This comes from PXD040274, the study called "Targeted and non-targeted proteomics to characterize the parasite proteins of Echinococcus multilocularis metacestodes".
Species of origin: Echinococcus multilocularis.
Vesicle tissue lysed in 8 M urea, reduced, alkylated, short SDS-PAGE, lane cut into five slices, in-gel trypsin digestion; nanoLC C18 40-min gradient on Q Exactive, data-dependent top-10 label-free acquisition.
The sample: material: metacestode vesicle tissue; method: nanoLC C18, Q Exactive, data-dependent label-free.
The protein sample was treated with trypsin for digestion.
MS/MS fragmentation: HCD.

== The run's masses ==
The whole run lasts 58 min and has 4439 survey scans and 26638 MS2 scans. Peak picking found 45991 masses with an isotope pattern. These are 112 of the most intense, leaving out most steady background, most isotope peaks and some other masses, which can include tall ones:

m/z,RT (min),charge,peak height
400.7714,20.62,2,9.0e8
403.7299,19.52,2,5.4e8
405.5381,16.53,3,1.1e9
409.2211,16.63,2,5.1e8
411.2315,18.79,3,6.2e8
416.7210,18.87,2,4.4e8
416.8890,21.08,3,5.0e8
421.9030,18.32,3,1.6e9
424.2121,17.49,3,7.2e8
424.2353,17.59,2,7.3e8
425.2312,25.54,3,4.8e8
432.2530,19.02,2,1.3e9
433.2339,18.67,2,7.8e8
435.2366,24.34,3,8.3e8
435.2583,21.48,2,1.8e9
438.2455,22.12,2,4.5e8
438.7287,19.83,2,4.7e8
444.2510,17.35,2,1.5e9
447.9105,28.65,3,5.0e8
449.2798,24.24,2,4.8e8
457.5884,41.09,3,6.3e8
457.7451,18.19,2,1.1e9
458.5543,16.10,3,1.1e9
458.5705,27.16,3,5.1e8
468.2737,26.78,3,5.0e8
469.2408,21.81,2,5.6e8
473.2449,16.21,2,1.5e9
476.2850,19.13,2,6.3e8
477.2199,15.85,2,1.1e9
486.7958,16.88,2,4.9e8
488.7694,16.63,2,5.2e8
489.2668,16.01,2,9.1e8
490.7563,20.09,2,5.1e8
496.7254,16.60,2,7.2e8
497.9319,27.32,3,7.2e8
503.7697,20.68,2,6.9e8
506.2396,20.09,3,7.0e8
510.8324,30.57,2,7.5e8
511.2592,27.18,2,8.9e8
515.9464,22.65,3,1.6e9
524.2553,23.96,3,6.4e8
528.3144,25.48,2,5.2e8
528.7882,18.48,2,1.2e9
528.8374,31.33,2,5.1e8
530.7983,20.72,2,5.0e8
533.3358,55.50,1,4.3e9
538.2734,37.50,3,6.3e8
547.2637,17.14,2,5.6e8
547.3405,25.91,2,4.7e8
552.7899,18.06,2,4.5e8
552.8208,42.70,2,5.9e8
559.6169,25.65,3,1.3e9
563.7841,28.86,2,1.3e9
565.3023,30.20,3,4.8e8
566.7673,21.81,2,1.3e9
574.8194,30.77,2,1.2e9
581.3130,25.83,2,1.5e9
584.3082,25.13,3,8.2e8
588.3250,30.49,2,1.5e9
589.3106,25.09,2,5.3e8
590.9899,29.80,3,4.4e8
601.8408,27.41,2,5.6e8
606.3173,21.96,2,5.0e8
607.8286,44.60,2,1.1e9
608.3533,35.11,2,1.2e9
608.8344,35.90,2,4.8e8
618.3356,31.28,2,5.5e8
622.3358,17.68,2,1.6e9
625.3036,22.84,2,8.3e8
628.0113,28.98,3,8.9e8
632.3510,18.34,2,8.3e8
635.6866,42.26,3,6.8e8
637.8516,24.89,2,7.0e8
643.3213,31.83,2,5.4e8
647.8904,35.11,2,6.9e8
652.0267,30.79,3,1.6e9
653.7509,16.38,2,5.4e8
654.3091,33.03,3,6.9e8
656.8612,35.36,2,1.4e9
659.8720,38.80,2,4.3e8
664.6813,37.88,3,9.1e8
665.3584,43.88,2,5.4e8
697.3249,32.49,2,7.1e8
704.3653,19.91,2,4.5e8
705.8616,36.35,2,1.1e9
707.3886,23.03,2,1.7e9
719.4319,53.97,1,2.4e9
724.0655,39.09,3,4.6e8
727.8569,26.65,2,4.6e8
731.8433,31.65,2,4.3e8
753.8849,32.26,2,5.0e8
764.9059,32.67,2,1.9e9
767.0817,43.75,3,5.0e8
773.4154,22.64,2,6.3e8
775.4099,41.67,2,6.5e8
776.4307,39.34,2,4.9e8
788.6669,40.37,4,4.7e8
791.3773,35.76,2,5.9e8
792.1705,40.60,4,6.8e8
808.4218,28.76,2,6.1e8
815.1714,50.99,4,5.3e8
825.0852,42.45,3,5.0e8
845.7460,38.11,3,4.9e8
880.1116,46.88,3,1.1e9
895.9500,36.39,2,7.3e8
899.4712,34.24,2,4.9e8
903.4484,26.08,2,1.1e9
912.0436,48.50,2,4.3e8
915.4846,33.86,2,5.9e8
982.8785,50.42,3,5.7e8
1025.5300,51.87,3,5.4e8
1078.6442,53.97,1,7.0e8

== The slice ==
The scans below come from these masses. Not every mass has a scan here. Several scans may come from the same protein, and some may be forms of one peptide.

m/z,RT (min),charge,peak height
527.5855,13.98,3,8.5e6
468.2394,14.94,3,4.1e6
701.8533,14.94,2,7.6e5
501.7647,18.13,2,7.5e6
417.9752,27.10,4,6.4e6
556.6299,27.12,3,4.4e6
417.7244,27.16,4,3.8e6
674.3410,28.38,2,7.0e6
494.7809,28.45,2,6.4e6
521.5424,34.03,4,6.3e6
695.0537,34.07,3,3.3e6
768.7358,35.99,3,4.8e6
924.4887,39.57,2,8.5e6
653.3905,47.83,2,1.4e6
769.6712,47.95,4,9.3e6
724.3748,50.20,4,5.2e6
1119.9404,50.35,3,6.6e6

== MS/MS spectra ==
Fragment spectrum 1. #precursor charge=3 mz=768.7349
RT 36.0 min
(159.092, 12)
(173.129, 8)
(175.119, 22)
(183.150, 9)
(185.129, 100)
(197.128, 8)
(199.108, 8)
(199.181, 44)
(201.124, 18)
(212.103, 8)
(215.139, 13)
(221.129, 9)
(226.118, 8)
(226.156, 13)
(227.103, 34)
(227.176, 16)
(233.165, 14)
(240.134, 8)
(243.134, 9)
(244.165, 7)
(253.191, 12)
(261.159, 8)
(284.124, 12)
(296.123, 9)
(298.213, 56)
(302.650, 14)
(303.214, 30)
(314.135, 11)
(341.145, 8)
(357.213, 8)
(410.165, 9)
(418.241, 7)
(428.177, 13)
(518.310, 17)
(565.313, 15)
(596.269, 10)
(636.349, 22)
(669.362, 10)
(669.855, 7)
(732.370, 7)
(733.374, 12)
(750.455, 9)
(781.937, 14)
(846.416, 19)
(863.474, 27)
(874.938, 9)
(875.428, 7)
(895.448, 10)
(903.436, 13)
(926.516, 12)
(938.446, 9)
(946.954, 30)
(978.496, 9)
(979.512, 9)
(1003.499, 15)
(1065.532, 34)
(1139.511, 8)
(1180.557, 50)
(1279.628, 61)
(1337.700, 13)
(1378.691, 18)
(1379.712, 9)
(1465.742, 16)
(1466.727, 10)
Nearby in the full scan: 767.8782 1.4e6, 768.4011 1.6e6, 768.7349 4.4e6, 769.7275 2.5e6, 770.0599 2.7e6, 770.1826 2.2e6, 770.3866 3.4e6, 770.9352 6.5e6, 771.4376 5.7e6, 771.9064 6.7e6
Peak labels:
173.13  int IS-CO
185.13  b2
199.11  int PE-CO
199.18  int II-CO
201.12  int IS
212.10  int GGP
227.10  int PE
227.18  int II
284.12  int GPE
296.12  int PES-H2O
298.21  b3
303.21  y2
314.14  int PES
341.15  int GGPE
418.24  y3
565.31  y4
636.35  y5
733.37  y13(2+)
846.42  y15(2+)
863.47  y7
903.44  y17(2+)
938.45  y18-NH3(2+)
946.95  y18(2+)
978.50  y8
1003.50  y19(2+)
1065.53  y9
1180.56  y10
1279.63  y11
1378.69  y12
1465.74  y13
Leading candidate: AIIISGGPESVVDSDNLAFDRK with an M+1 precursor, probability 0.99
Protein: GMP synthase (glutamine-hydrolyzing) (EmuJ_001198000, A0A068XUU5)

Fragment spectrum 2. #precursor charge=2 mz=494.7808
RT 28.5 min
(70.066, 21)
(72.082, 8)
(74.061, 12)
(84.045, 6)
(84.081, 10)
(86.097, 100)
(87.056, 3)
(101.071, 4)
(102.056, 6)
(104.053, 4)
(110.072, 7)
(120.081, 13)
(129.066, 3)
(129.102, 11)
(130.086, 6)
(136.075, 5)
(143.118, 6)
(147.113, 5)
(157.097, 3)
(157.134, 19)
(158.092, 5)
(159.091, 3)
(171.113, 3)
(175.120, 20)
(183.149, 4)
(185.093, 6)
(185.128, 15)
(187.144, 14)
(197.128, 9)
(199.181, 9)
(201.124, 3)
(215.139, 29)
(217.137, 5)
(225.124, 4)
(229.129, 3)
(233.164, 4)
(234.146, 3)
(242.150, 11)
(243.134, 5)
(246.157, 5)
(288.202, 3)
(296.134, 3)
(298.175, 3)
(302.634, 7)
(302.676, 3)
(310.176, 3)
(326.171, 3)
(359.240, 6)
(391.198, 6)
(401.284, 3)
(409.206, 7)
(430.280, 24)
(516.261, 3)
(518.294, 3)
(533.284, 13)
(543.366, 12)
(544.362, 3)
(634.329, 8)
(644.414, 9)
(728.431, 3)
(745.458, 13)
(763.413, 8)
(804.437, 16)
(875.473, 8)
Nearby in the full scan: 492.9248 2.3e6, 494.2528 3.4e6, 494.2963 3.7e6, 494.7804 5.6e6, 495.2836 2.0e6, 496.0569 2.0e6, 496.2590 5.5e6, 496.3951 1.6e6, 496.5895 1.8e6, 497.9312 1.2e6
Peak labels:
70.07  imm P
74.06  imm T
86.10  imm L/I
87.06  imm N
101.07  int AG-CO
120.08  imm F
129.07  int AG
143.12  int GL-CO
157.13  a2
158.09  y1-NH3
171.11  int GL
175.12  y1
185.13  b2
187.14  int LT-CO
197.13  int LT-H2O
215.14  int LT
242.15  b3
516.26  y4-NH3
533.28  y4
634.33  y5
804.44  y7
875.47  y8
Leading candidate: IAGLTPNFR, probability 0.99
Protein: GMP synthase (glutamine-hydrolyzing) (EmuJ_001198000, A0A068XUU5)
Probably mixed in: ELTTLALAR (2+, m/z 494.30): b2 243.13, y2 246.16, y3 359.24, y4 430.28, y6 644.41, y7 745.46

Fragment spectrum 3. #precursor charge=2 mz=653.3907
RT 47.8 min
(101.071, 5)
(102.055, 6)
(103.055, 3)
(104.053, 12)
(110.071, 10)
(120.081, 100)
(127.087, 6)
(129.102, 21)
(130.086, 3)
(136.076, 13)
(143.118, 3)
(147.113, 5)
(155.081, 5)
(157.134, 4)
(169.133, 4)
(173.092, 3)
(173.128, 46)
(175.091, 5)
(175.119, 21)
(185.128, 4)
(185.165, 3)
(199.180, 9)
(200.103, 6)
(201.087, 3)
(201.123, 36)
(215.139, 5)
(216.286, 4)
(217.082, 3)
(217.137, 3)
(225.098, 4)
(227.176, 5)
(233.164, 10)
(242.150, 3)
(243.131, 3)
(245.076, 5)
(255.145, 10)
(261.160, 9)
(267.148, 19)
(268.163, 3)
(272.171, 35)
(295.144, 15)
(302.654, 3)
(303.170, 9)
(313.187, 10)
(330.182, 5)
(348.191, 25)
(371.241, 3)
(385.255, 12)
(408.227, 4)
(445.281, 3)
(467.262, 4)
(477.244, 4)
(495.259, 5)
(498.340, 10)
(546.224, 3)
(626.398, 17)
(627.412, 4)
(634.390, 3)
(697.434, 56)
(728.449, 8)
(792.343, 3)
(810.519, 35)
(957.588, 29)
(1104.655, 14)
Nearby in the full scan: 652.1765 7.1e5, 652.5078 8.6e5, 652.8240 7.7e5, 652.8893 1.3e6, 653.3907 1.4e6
Peak labels:
101.07  imm Q
120.08  imm F
157.13  int IA-CO
173.13  a2
175.12  y1
185.13  int IA
199.18  int II-CO
200.10  int AQ
201.12  b2
227.18  int II
233.16  int LF-CO
242.15  int QI
255.15  y2-NH3
261.16  int LF
267.15  int FF-CO
272.17  y2
295.14  int FF
313.19  int IAQ
330.18  b3-H2O
348.19  b3
385.26  y3
408.23  int LFF
467.26  a4
477.24  b4-H2O
495.26  b4
498.34  y4
626.40  y5
697.43  y6
810.52  y7
957.59  y8
1104.66  y9
Leading candidate: SLFFIAQIIPR with an M+1 precursor, probability 0.99
Protein: GMP synthase (glutamine-hydrolyzing) (EmuJ_001198000, A0A068XUU5)

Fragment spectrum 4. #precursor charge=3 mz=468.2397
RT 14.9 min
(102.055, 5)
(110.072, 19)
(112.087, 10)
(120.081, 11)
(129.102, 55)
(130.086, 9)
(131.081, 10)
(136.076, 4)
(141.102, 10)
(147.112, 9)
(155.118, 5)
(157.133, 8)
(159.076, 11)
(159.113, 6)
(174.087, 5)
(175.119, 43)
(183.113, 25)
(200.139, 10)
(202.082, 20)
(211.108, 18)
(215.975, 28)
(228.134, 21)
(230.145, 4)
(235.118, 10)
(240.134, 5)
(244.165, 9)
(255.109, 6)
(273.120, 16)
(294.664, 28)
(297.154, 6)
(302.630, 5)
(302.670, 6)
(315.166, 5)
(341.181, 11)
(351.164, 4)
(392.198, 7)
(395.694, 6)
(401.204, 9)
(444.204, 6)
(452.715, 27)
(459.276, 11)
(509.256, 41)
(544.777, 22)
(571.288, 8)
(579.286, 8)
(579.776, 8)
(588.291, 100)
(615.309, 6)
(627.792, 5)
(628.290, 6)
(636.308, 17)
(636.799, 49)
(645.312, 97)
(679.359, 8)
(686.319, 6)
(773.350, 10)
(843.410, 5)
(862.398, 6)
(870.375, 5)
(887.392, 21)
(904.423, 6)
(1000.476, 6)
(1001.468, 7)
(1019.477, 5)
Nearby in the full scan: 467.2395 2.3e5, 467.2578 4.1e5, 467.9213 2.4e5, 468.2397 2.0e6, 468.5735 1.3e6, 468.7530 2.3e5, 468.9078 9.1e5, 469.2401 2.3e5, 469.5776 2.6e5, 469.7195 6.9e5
Peak labels:
102.06  imm E
112.09  imm R-NH3
131.08  int SA-CO
159.08  int SA
174.09  int NS-CO
175.12  y1
200.14  a2
202.08  int NS
211.11  b2-NH3
228.13  b2
230.15  y3(2+)
255.11  int NSA-H2O
273.12  int NSA
294.66  y4(2+)
297.15  b3-H2O
315.17  b3
395.69  y6(2+)
444.20  y7-NH3(2+)
452.72  y7(2+)
459.28  y3
509.26  y8(2+)
544.78  y9(2+)
571.29  y4-NH3
579.29  y10-H2O(2+)
579.78  y10-NH3(2+)
588.29  y10(2+)
636.31  y11-H2O(2+)
636.80  y11-NH3(2+)
645.31  y11(2+)
686.32  y5-NH3
773.35  y6-NH3
887.39  y7-NH3
904.42  y7
1000.48  y8-NH3
Leading candidate: INSAINSDEQRR, probability 0.99
Protein: GMP synthase (glutamine-hydrolyzing) (EmuJ_001198000, A0A068XUU5)

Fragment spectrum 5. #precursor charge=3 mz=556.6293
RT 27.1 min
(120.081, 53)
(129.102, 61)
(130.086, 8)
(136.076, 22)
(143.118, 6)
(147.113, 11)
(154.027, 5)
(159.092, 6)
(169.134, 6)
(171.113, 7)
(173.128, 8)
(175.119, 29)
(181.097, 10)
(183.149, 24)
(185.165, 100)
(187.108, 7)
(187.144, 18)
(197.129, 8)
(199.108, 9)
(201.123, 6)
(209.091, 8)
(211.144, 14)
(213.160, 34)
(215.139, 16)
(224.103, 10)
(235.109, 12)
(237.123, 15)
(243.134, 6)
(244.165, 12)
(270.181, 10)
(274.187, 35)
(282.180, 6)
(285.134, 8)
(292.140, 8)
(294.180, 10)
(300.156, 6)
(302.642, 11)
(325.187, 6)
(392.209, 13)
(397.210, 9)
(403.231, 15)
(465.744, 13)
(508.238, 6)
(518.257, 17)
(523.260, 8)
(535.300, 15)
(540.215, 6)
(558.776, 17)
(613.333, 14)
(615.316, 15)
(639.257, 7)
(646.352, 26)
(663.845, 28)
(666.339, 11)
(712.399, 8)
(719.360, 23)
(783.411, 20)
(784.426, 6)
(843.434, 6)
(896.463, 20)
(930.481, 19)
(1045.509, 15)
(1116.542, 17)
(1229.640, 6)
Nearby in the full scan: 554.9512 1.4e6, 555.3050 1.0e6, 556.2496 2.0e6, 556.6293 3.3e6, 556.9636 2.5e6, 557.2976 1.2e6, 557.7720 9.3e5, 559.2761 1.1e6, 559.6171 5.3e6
Peak labels:
120.08  imm F
175.12  y1
183.15  int PL-CO
185.17  a2
211.14  int PL
213.16  b2
215.14  int IE-CO
243.13  int IE
274.19  y2
282.18  int PLA
285.13  int FH
300.16  int LAD
392.21  y6(2+)
397.21  int PLAD
403.23  y3
465.74  y7(2+)
518.26  y4
523.26  y8(2+)
558.78  y9(2+)
615.32  y10(2+)
646.35  y5
663.85  y11(2+)
719.36  y12-H2O(2+)
783.41  y6
930.48  y7
1045.51  y8
1116.54  y9
Leading candidate: VIEPLADFHKDEVR, probability 0.99
Protein: GMP synthase (glutamine-hydrolyzing) (EmuJ_001198000, A0A068XUU5)

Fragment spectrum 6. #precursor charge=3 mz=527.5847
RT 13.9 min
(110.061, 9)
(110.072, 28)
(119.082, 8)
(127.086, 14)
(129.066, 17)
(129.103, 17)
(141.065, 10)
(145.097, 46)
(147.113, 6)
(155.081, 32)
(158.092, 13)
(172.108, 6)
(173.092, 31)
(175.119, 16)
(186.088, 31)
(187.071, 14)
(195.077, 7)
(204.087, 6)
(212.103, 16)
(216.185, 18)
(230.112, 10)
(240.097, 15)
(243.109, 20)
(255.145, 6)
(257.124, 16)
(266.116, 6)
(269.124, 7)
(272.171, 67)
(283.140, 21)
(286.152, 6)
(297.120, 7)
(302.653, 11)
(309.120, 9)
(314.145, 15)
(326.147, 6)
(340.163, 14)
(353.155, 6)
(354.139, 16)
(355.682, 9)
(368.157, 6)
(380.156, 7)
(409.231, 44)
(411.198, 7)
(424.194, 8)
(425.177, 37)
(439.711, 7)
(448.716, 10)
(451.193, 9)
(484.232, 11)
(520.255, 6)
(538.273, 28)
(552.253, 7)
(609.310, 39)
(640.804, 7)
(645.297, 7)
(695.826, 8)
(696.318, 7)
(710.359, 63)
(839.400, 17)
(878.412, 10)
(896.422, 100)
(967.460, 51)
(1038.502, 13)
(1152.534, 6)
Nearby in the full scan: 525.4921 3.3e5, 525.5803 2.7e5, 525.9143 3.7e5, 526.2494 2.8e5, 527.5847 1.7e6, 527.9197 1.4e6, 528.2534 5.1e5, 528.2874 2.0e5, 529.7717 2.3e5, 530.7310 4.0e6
Peak labels:
110.07  imm H
129.07  int GA
145.10  a2
155.08  b2-H2O
158.09  y1-NH3
173.09  b2
175.12  y1
186.09  int QG
187.07  int GE
212.10  int TQ-H2O
230.11  int TQ
243.11  int GAN
255.15  y2-NH3
257.12  int QGA
272.17  y2
283.14  b3-H2O
314.15  int GANA
340.16  b4-H2O
355.68  y6(2+)
409.23  y3
411.20  b5-H2O
439.71  y8-H2O(2+)
448.72  y8(2+)
484.23  y9(2+)
538.27  y4
609.31  y5
640.80  y13(2+)
695.83  y14-H2O(2+)
696.32  y14-NH3(2+)
710.36  y6
839.40  y7
878.41  y8-H2O
896.42  y8
967.46  y9
1038.50  y10
1152.53  y11
Leading candidate: ATQGANAAGETAEHPR, probability 0.99
Protein: GMP synthase (glutamine-hydrolyzing) (EmuJ_001198000, A0A068XUU5)

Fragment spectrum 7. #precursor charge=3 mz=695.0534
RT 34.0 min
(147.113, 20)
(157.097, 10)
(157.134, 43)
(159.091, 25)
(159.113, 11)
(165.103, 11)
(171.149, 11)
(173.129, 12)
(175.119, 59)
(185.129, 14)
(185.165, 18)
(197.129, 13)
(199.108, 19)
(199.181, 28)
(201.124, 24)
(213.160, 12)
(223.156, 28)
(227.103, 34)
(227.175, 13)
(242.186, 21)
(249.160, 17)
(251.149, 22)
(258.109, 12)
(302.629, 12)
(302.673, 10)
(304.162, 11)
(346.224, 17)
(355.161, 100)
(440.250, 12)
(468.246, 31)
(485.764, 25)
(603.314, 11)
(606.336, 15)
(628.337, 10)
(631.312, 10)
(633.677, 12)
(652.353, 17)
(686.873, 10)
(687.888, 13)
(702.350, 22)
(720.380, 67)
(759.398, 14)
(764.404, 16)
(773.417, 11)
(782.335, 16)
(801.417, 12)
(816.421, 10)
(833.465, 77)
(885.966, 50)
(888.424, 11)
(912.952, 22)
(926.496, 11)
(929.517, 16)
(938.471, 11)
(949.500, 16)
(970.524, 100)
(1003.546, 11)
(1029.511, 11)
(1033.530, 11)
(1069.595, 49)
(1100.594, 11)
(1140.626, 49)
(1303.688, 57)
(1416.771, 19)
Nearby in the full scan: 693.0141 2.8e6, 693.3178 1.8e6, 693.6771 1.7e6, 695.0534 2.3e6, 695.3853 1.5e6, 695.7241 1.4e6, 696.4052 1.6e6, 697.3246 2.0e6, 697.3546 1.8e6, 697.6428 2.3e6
Peak labels:
157.13  a2
175.12  y1
185.13  b2
197.13  b4-NH3(2+)
199.11  int PE-CO
223.16  int HI-CO
227.10  int PE
242.19  int LK
251.15  int HI
258.11  int EQ
355.16  int PEQ
468.25  int PEQI
485.76  y8(2+)
606.34  y5
631.31  int PEQIY
633.68  y16(3+)
652.35  y11(2+)
702.35  int PEQIYA
720.38  y6
764.40  y13-NH3(2+)
833.47  y7
885.97  y15(2+)
926.50  b8-NH3
970.52  y8
1069.60  y9
1140.63  y10
1303.69  y11
1416.77  y12
Leading candidate: ALKPEQIYAVHINNGFLR, probability 0.99
Protein: GMP synthase (glutamine-hydrolyzing) (EmuJ_001198000, A0A068XUU5)

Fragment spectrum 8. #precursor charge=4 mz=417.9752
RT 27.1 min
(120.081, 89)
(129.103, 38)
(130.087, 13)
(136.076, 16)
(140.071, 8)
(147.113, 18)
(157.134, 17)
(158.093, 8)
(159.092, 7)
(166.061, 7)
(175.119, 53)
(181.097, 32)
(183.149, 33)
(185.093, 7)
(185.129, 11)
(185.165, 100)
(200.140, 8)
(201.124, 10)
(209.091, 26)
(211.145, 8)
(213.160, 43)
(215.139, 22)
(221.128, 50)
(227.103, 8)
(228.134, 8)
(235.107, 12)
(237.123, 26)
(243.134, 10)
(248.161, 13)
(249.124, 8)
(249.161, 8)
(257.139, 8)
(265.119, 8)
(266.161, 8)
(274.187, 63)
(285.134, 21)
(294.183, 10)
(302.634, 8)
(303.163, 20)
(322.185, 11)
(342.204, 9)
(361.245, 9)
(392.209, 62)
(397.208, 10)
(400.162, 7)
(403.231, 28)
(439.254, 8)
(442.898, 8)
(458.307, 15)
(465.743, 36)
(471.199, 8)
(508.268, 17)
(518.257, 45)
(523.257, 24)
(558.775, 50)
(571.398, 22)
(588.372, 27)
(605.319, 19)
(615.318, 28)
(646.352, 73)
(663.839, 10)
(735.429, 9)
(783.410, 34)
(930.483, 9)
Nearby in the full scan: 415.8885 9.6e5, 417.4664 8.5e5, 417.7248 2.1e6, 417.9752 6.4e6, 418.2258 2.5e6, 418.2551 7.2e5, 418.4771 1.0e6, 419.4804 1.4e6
Peak labels:
120.08  imm F
157.13  int LA-CO
158.09  y1-NH3
175.12  y1
183.15  int PL-CO
185.13  int LA
185.17  a2
209.09  int EP-H2O
211.15  int PL
213.16  b2
215.14  int IE-CO
227.10  int EP
243.13  int IE
257.14  int FH-CO
266.16  int HK
274.19  y2
285.13  int FH
342.20  b3
392.21  y6(2+)
397.21  int PLAD
400.16  int DFH
403.23  y3
439.25  b4
442.90  y11(3+)
465.74  y7(2+)
471.20  int ADFH
518.26  y4
523.26  y8(2+)
558.78  y9(2+)
615.32  y10(2+)
646.35  y5
663.84  y11(2+)
783.41  y6
930.48  y7
Leading candidate: VIEPLADFHKDEVR with an M+1 precursor, probability 0.99
Protein: GMP synthase (glutamine-hydrolyzing) (EmuJ_001198000, A0A068XUU5)

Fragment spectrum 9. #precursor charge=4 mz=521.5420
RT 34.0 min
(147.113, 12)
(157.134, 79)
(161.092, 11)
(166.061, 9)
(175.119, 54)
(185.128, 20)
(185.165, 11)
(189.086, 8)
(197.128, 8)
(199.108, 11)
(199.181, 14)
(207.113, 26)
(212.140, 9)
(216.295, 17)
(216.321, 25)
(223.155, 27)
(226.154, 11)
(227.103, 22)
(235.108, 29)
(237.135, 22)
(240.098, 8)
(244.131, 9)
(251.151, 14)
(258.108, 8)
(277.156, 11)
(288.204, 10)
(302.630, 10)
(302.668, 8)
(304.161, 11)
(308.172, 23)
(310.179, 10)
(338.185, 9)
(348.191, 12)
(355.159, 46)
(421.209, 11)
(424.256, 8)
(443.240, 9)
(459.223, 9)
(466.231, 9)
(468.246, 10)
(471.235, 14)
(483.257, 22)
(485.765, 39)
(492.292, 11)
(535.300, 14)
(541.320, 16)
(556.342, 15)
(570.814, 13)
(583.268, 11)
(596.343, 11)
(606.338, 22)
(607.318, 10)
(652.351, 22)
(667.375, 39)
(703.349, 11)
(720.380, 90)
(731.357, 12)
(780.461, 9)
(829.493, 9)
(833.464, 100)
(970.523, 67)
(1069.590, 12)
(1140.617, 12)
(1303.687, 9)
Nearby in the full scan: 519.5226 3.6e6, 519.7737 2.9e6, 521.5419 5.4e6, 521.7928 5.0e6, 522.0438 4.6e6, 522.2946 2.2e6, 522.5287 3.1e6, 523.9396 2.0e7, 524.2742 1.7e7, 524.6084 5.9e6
The same neutral mass as scan 7, in a different charge state and at about the same time. Shared peaks include scan 7's y6, y7, y8, y8(2+), y9, y10, y11 and y11(2+).
Peak labels:
157.13  a2
175.12  y1
185.13  b2
197.13  b4-NH3(2+)
199.11  int PE-CO
207.11  int YA-CO
223.16  int HI-CO
226.15  int KP
227.10  int PE
235.11  int YA
237.14  int VH
240.10  int EQ-H2O
251.15  int HI
258.11  int EQ
277.16  int IY
288.20  y2
308.17  int AVH
348.19  int IYA
355.16  int PEQ
468.25  int PEQI
471.24  int YAVH
483.26  int KPEQ
485.77  y8(2+)
492.29  y4
535.30  y9(2+)
570.81  y10(2+)
606.34  y5
652.35  y11(2+)
667.38  b6
703.35  y6-NH3
720.38  y6
780.46  b7
833.46  y7
970.52  y8
1069.59  y9
1140.62  y10
1303.69  y11
Leading candidate: ALKPEQIYAVHINNGFLR, probability 0.99
Protein: GMP synthase (glutamine-hydrolyzing) (EmuJ_001198000, A0A068XUU5)

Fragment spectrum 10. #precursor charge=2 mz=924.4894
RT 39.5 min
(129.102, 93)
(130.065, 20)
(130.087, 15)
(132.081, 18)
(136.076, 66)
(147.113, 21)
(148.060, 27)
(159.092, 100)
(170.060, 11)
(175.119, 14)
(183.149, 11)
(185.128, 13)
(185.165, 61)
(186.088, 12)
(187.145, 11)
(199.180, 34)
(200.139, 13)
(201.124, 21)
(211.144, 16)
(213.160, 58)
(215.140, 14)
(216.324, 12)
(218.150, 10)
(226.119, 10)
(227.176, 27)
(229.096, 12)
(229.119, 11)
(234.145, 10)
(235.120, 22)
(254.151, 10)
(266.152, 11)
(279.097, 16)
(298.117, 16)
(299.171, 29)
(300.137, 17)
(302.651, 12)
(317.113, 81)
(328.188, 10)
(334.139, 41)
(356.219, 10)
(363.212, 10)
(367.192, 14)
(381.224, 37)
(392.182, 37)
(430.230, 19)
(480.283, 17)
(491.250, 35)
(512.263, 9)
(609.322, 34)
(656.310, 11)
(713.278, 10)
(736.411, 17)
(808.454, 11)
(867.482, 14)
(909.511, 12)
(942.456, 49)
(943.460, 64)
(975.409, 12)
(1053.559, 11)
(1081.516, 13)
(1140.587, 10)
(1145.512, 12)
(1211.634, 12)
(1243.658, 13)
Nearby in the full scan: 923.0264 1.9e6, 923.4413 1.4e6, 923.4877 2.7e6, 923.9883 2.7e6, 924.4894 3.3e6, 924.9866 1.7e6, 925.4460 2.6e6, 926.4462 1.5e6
Peak labels:
136.08  imm Y
148.06  y1
159.09  imm W
185.17  a2
213.16  b2
334.14  y2
392.18  int LYD
480.28  int PPATI
491.25  b4
609.32  int PPATIE
942.46  y8
943.46  y8 isotope
Leading candidate: VLYDITAKPPATIEWE with an M+2 precursor, probability 0.70
Protein: GMP synthase (glutamine-hydrolyzing) (EmuJ_001198000, A0A068XUU5), if the peptide is right

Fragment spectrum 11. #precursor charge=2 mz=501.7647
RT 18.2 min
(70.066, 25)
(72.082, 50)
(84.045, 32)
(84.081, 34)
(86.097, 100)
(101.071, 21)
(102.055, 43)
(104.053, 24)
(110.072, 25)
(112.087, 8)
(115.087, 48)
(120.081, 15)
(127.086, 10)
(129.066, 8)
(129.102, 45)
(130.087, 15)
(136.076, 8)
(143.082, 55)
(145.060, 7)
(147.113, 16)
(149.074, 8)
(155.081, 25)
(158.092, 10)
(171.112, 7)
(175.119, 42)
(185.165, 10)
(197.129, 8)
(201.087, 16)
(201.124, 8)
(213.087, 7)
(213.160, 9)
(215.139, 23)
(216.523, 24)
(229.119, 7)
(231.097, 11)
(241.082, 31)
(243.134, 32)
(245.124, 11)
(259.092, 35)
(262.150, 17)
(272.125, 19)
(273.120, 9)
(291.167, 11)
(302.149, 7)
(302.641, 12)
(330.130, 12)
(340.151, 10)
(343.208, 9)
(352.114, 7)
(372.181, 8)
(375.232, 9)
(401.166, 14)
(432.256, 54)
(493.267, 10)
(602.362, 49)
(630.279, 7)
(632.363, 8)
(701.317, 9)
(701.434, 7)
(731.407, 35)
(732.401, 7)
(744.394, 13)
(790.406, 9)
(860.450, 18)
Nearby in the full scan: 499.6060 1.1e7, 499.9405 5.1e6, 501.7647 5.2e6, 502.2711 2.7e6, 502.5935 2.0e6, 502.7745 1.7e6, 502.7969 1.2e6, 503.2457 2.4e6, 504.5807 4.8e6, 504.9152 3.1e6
Peak labels:
72.08  imm V
84.05  imm E-H2O
86.10  imm L/I
101.07  int AG-CO
102.06  imm E
112.09  imm R-NH3
115.09  a2
129.07  int AG
143.08  b2
158.09  y1-NH3
171.11  int VA
175.12  y1
201.09  int AE
201.12  int IS
229.12  int EV
231.10  int EE-CO
241.08  int EE-H2O
245.12  y2-NH3
259.09  int EE
262.15  y2
272.13  b3
330.13  int AEE
375.23  y3
401.17  b4
432.26  y4
602.36  y6
731.41  y7
860.45  y8
Leading candidate: AAEEVAGISR, probability 0.99
Protein: GMP synthase (glutamine-hydrolyzing) (EmuJ_001198000, A0A068XUU5)

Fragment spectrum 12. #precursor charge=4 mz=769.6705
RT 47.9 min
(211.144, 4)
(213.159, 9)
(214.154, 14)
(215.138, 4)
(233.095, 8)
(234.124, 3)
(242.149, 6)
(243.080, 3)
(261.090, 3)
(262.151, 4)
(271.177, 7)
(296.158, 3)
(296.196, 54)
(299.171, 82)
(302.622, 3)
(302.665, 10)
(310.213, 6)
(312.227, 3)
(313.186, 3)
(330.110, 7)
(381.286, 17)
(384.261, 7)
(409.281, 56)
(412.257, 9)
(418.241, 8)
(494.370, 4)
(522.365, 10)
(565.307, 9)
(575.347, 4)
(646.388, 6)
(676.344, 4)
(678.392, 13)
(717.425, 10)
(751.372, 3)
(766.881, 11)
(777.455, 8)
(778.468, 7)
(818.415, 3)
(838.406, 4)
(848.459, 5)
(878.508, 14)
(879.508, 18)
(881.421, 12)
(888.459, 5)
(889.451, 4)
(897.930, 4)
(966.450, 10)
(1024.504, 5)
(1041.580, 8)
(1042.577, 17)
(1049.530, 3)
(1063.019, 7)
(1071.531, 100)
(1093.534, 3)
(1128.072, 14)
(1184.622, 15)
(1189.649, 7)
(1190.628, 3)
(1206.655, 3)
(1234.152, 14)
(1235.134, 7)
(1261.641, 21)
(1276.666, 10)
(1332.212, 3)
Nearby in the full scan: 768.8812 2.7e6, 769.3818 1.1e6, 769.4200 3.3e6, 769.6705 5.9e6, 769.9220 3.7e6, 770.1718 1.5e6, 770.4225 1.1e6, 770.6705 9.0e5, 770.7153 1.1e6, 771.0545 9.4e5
Peak labels:
211.14  int IP
213.16  int VL
214.15  int QI-CO
242.15  int QI
271.18  a3
296.20  int PVV
299.17  b3
310.21  int IPV
312.23  int VVL
313.19  int AQI
384.26  y3-NH3
409.28  int IPVV
412.26  b4
522.37  int PVVLI
575.35  y5
646.39  y6
717.43  y7
766.88  y14(2+)
848.46  y8
897.93  y16(2+)
966.45  y17(2+)
1063.02  y19-NH3(2+)
1071.53  y19(2+)
1093.53  y10
1128.07  y20(2+)
1184.62  y21(2+)
1206.66  b22-NH3(2+)
1234.15  y22(2+)
1261.64  y12
1332.21  y24(2+)
Leading candidate: VAQIPVVLIPIHFDRDPANMMAASSILR with an M+1 precursor, probability 0.99
Protein: GMP synthase (glutamine-hydrolyzing) (EmuJ_001198000, A0A068XUU5)

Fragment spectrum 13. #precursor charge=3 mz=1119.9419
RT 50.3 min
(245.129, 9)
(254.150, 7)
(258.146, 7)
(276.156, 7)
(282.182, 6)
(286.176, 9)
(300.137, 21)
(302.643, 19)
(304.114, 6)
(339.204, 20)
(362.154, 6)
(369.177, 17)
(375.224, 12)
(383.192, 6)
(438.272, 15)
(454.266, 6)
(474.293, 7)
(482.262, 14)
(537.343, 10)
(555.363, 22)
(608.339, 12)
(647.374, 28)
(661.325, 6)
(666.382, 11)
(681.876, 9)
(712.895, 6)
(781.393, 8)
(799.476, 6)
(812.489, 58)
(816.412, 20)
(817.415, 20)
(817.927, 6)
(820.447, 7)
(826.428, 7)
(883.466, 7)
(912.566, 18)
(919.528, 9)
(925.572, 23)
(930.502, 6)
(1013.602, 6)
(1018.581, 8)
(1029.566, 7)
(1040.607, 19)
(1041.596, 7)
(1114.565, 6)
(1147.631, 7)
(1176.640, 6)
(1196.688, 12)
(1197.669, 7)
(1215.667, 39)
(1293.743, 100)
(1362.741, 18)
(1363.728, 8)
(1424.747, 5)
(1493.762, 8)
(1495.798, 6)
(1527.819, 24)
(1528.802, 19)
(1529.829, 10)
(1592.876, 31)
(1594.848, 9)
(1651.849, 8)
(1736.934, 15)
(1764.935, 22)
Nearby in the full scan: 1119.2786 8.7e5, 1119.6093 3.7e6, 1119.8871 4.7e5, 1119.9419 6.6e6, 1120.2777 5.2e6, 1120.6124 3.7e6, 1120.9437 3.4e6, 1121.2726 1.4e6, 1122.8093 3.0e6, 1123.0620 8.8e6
Peak labels:
245.13  int PF
254.15  int PGV
258.15  y2-H2O
276.16  y2
282.18  int LPA
286.18  b3
300.14  int PAM
304.11  int TSD
339.20  int PLQ
369.18  int PGVD
375.22  y3
438.27  int PLQV
474.29  y4
482.26  int PGVDL
537.34  int PLQVV
555.36  b5
608.34  b11(2+)
647.37  y12(2+)
666.38  int PLQVVE
681.88  b12(2+)
712.90  y13(2+)
799.48  b7
812.49  y7
826.43  b15(2+)
912.57  b8
925.57  y8
1040.61  y9
1196.69  y11
1197.67  b11-H2O
1215.67  b11
1293.74  y12
1362.74  b12
1527.82  y28-NH3(2+)
1592.88  y15
1651.85  b15
1736.93  a16
1764.94  b16
Leading candidate: SVVLRPFITSDFMTGLPAMPGVDLPLQVVEK with an M+1 precursor, probability 0.99
Protein: GMP synthase (glutamine-hydrolyzing) (EmuJ_001198000, A0A068XUU5)

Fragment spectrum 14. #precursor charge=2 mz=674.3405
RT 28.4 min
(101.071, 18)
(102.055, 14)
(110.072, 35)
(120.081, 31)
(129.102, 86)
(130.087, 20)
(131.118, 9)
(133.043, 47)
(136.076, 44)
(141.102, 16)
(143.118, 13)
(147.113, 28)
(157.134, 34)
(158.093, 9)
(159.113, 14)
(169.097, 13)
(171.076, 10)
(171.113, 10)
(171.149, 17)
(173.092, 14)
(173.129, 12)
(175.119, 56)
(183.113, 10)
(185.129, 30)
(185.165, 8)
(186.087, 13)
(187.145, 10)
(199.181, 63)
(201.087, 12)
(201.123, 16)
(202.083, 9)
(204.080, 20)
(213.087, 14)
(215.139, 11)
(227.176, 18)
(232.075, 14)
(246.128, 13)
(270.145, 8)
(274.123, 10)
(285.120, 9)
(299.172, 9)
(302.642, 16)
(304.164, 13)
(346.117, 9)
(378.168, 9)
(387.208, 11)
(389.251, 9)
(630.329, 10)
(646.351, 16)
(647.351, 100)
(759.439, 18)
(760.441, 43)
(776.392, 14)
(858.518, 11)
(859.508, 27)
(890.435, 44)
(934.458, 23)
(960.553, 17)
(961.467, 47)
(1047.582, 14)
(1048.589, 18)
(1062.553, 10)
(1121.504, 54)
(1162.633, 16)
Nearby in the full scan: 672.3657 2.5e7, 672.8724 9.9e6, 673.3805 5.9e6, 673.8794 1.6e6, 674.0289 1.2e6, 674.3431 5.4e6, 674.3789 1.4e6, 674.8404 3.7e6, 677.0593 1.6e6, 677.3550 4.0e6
Peak labels:
102.06  imm E
120.08  imm F
133.04  imm C(cam)
158.09  y1-NH3
175.12  y1
199.18  a2
227.18  b2
304.16  y2
346.12  int C(cam)AN
387.21  b3
630.33  y5-NH3
647.35  y5
776.39  y6
890.44  y7
961.47  y8
1121.50  y9
Leading candidate: ILC(cam)ANEPFVER, probability 0.99
Protein: GMP synthase (glutamine-hydrolyzing) (EmuJ_001198000, A0A068XUU5)

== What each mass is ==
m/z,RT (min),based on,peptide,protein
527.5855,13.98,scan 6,ATQGANAAGETAEHPR,GMP synthase (glutamine-hydrolyzing) (A0A068XUU5)
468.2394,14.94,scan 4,INSAINSDEQRR,GMP synthase (glutamine-hydrolyzing) (A0A068XUU5)
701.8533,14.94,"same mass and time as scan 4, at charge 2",INSAINSDEQRR,GMP synthase (glutamine-hydrolyzing) (A0A068XUU5)
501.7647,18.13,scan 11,AAEEVAGISR,GMP synthase (glutamine-hydrolyzing) (A0A068XUU5)
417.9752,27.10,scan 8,VIEPLADFHKDEVR with an M+1 precursor,GMP synthase (glutamine-hydrolyzing) (A0A068XUU5)
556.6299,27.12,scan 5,VIEPLADFHKDEVR,GMP synthase (glutamine-hydrolyzing) (A0A068XUU5)
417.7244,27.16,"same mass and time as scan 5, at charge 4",VIEPLADFHKDEVR,GMP synthase (glutamine-hydrolyzing) (A0A068XUU5)
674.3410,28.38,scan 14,ILC(cam)ANEPFVER,GMP synthase (glutamine-hydrolyzing) (A0A068XUU5)
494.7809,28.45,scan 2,IAGLTPNFR,GMP synthase (glutamine-hydrolyzing) (A0A068XUU5)
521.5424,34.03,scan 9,ALKPEQIYAVHINNGFLR,GMP synthase (glutamine-hydrolyzing) (A0A068XUU5)
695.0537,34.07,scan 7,ALKPEQIYAVHINNGFLR,GMP synthase (glutamine-hydrolyzing) (A0A068XUU5)
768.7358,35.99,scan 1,AIIISGGPESVVDSDNLAFDRK with an M+1 precursor,GMP synthase (glutamine-hydrolyzing) (A0A068XUU5)
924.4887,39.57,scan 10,VLYDITAKPPATIEWE with an M+2 precursor (uncertain),"GMP synthase (glutamine-hydrolyzing) (A0A068XUU5), if the peptide is right"
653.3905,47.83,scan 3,SLFFIAQIIPR with an M+1 precursor,GMP synthase (glutamine-hydrolyzing) (A0A068XUU5)
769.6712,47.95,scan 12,VAQIPVVLIPIHFDRDPANMMAASSILR with an M+1 precursor,GMP synthase (glutamine-hydrolyzing) (A0A068XUU5)
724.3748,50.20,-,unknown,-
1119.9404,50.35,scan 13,SVVLRPFITSDFMTGLPAMPGVDLPLQVVEK with an M+1 precursor,GMP synthase (glutamine-hydrolyzing) (A0A068XUU5)

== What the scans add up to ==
- Scans 1, 2, 3, 4, 5, 6, 7, 8, 9, 11, 12, 13 and 14: 11 peptides of GMP synthase (glutamine-hydrolyzing) (EmuJ_001198000, A0A068XUU5). These scans cover residues 48-69, 187-195, 236-253, 305-320, 437-450, 477-487, 516-527, 572-582, 638-696 and 700-709 of its 725 residues. Scan 10 may belong here too.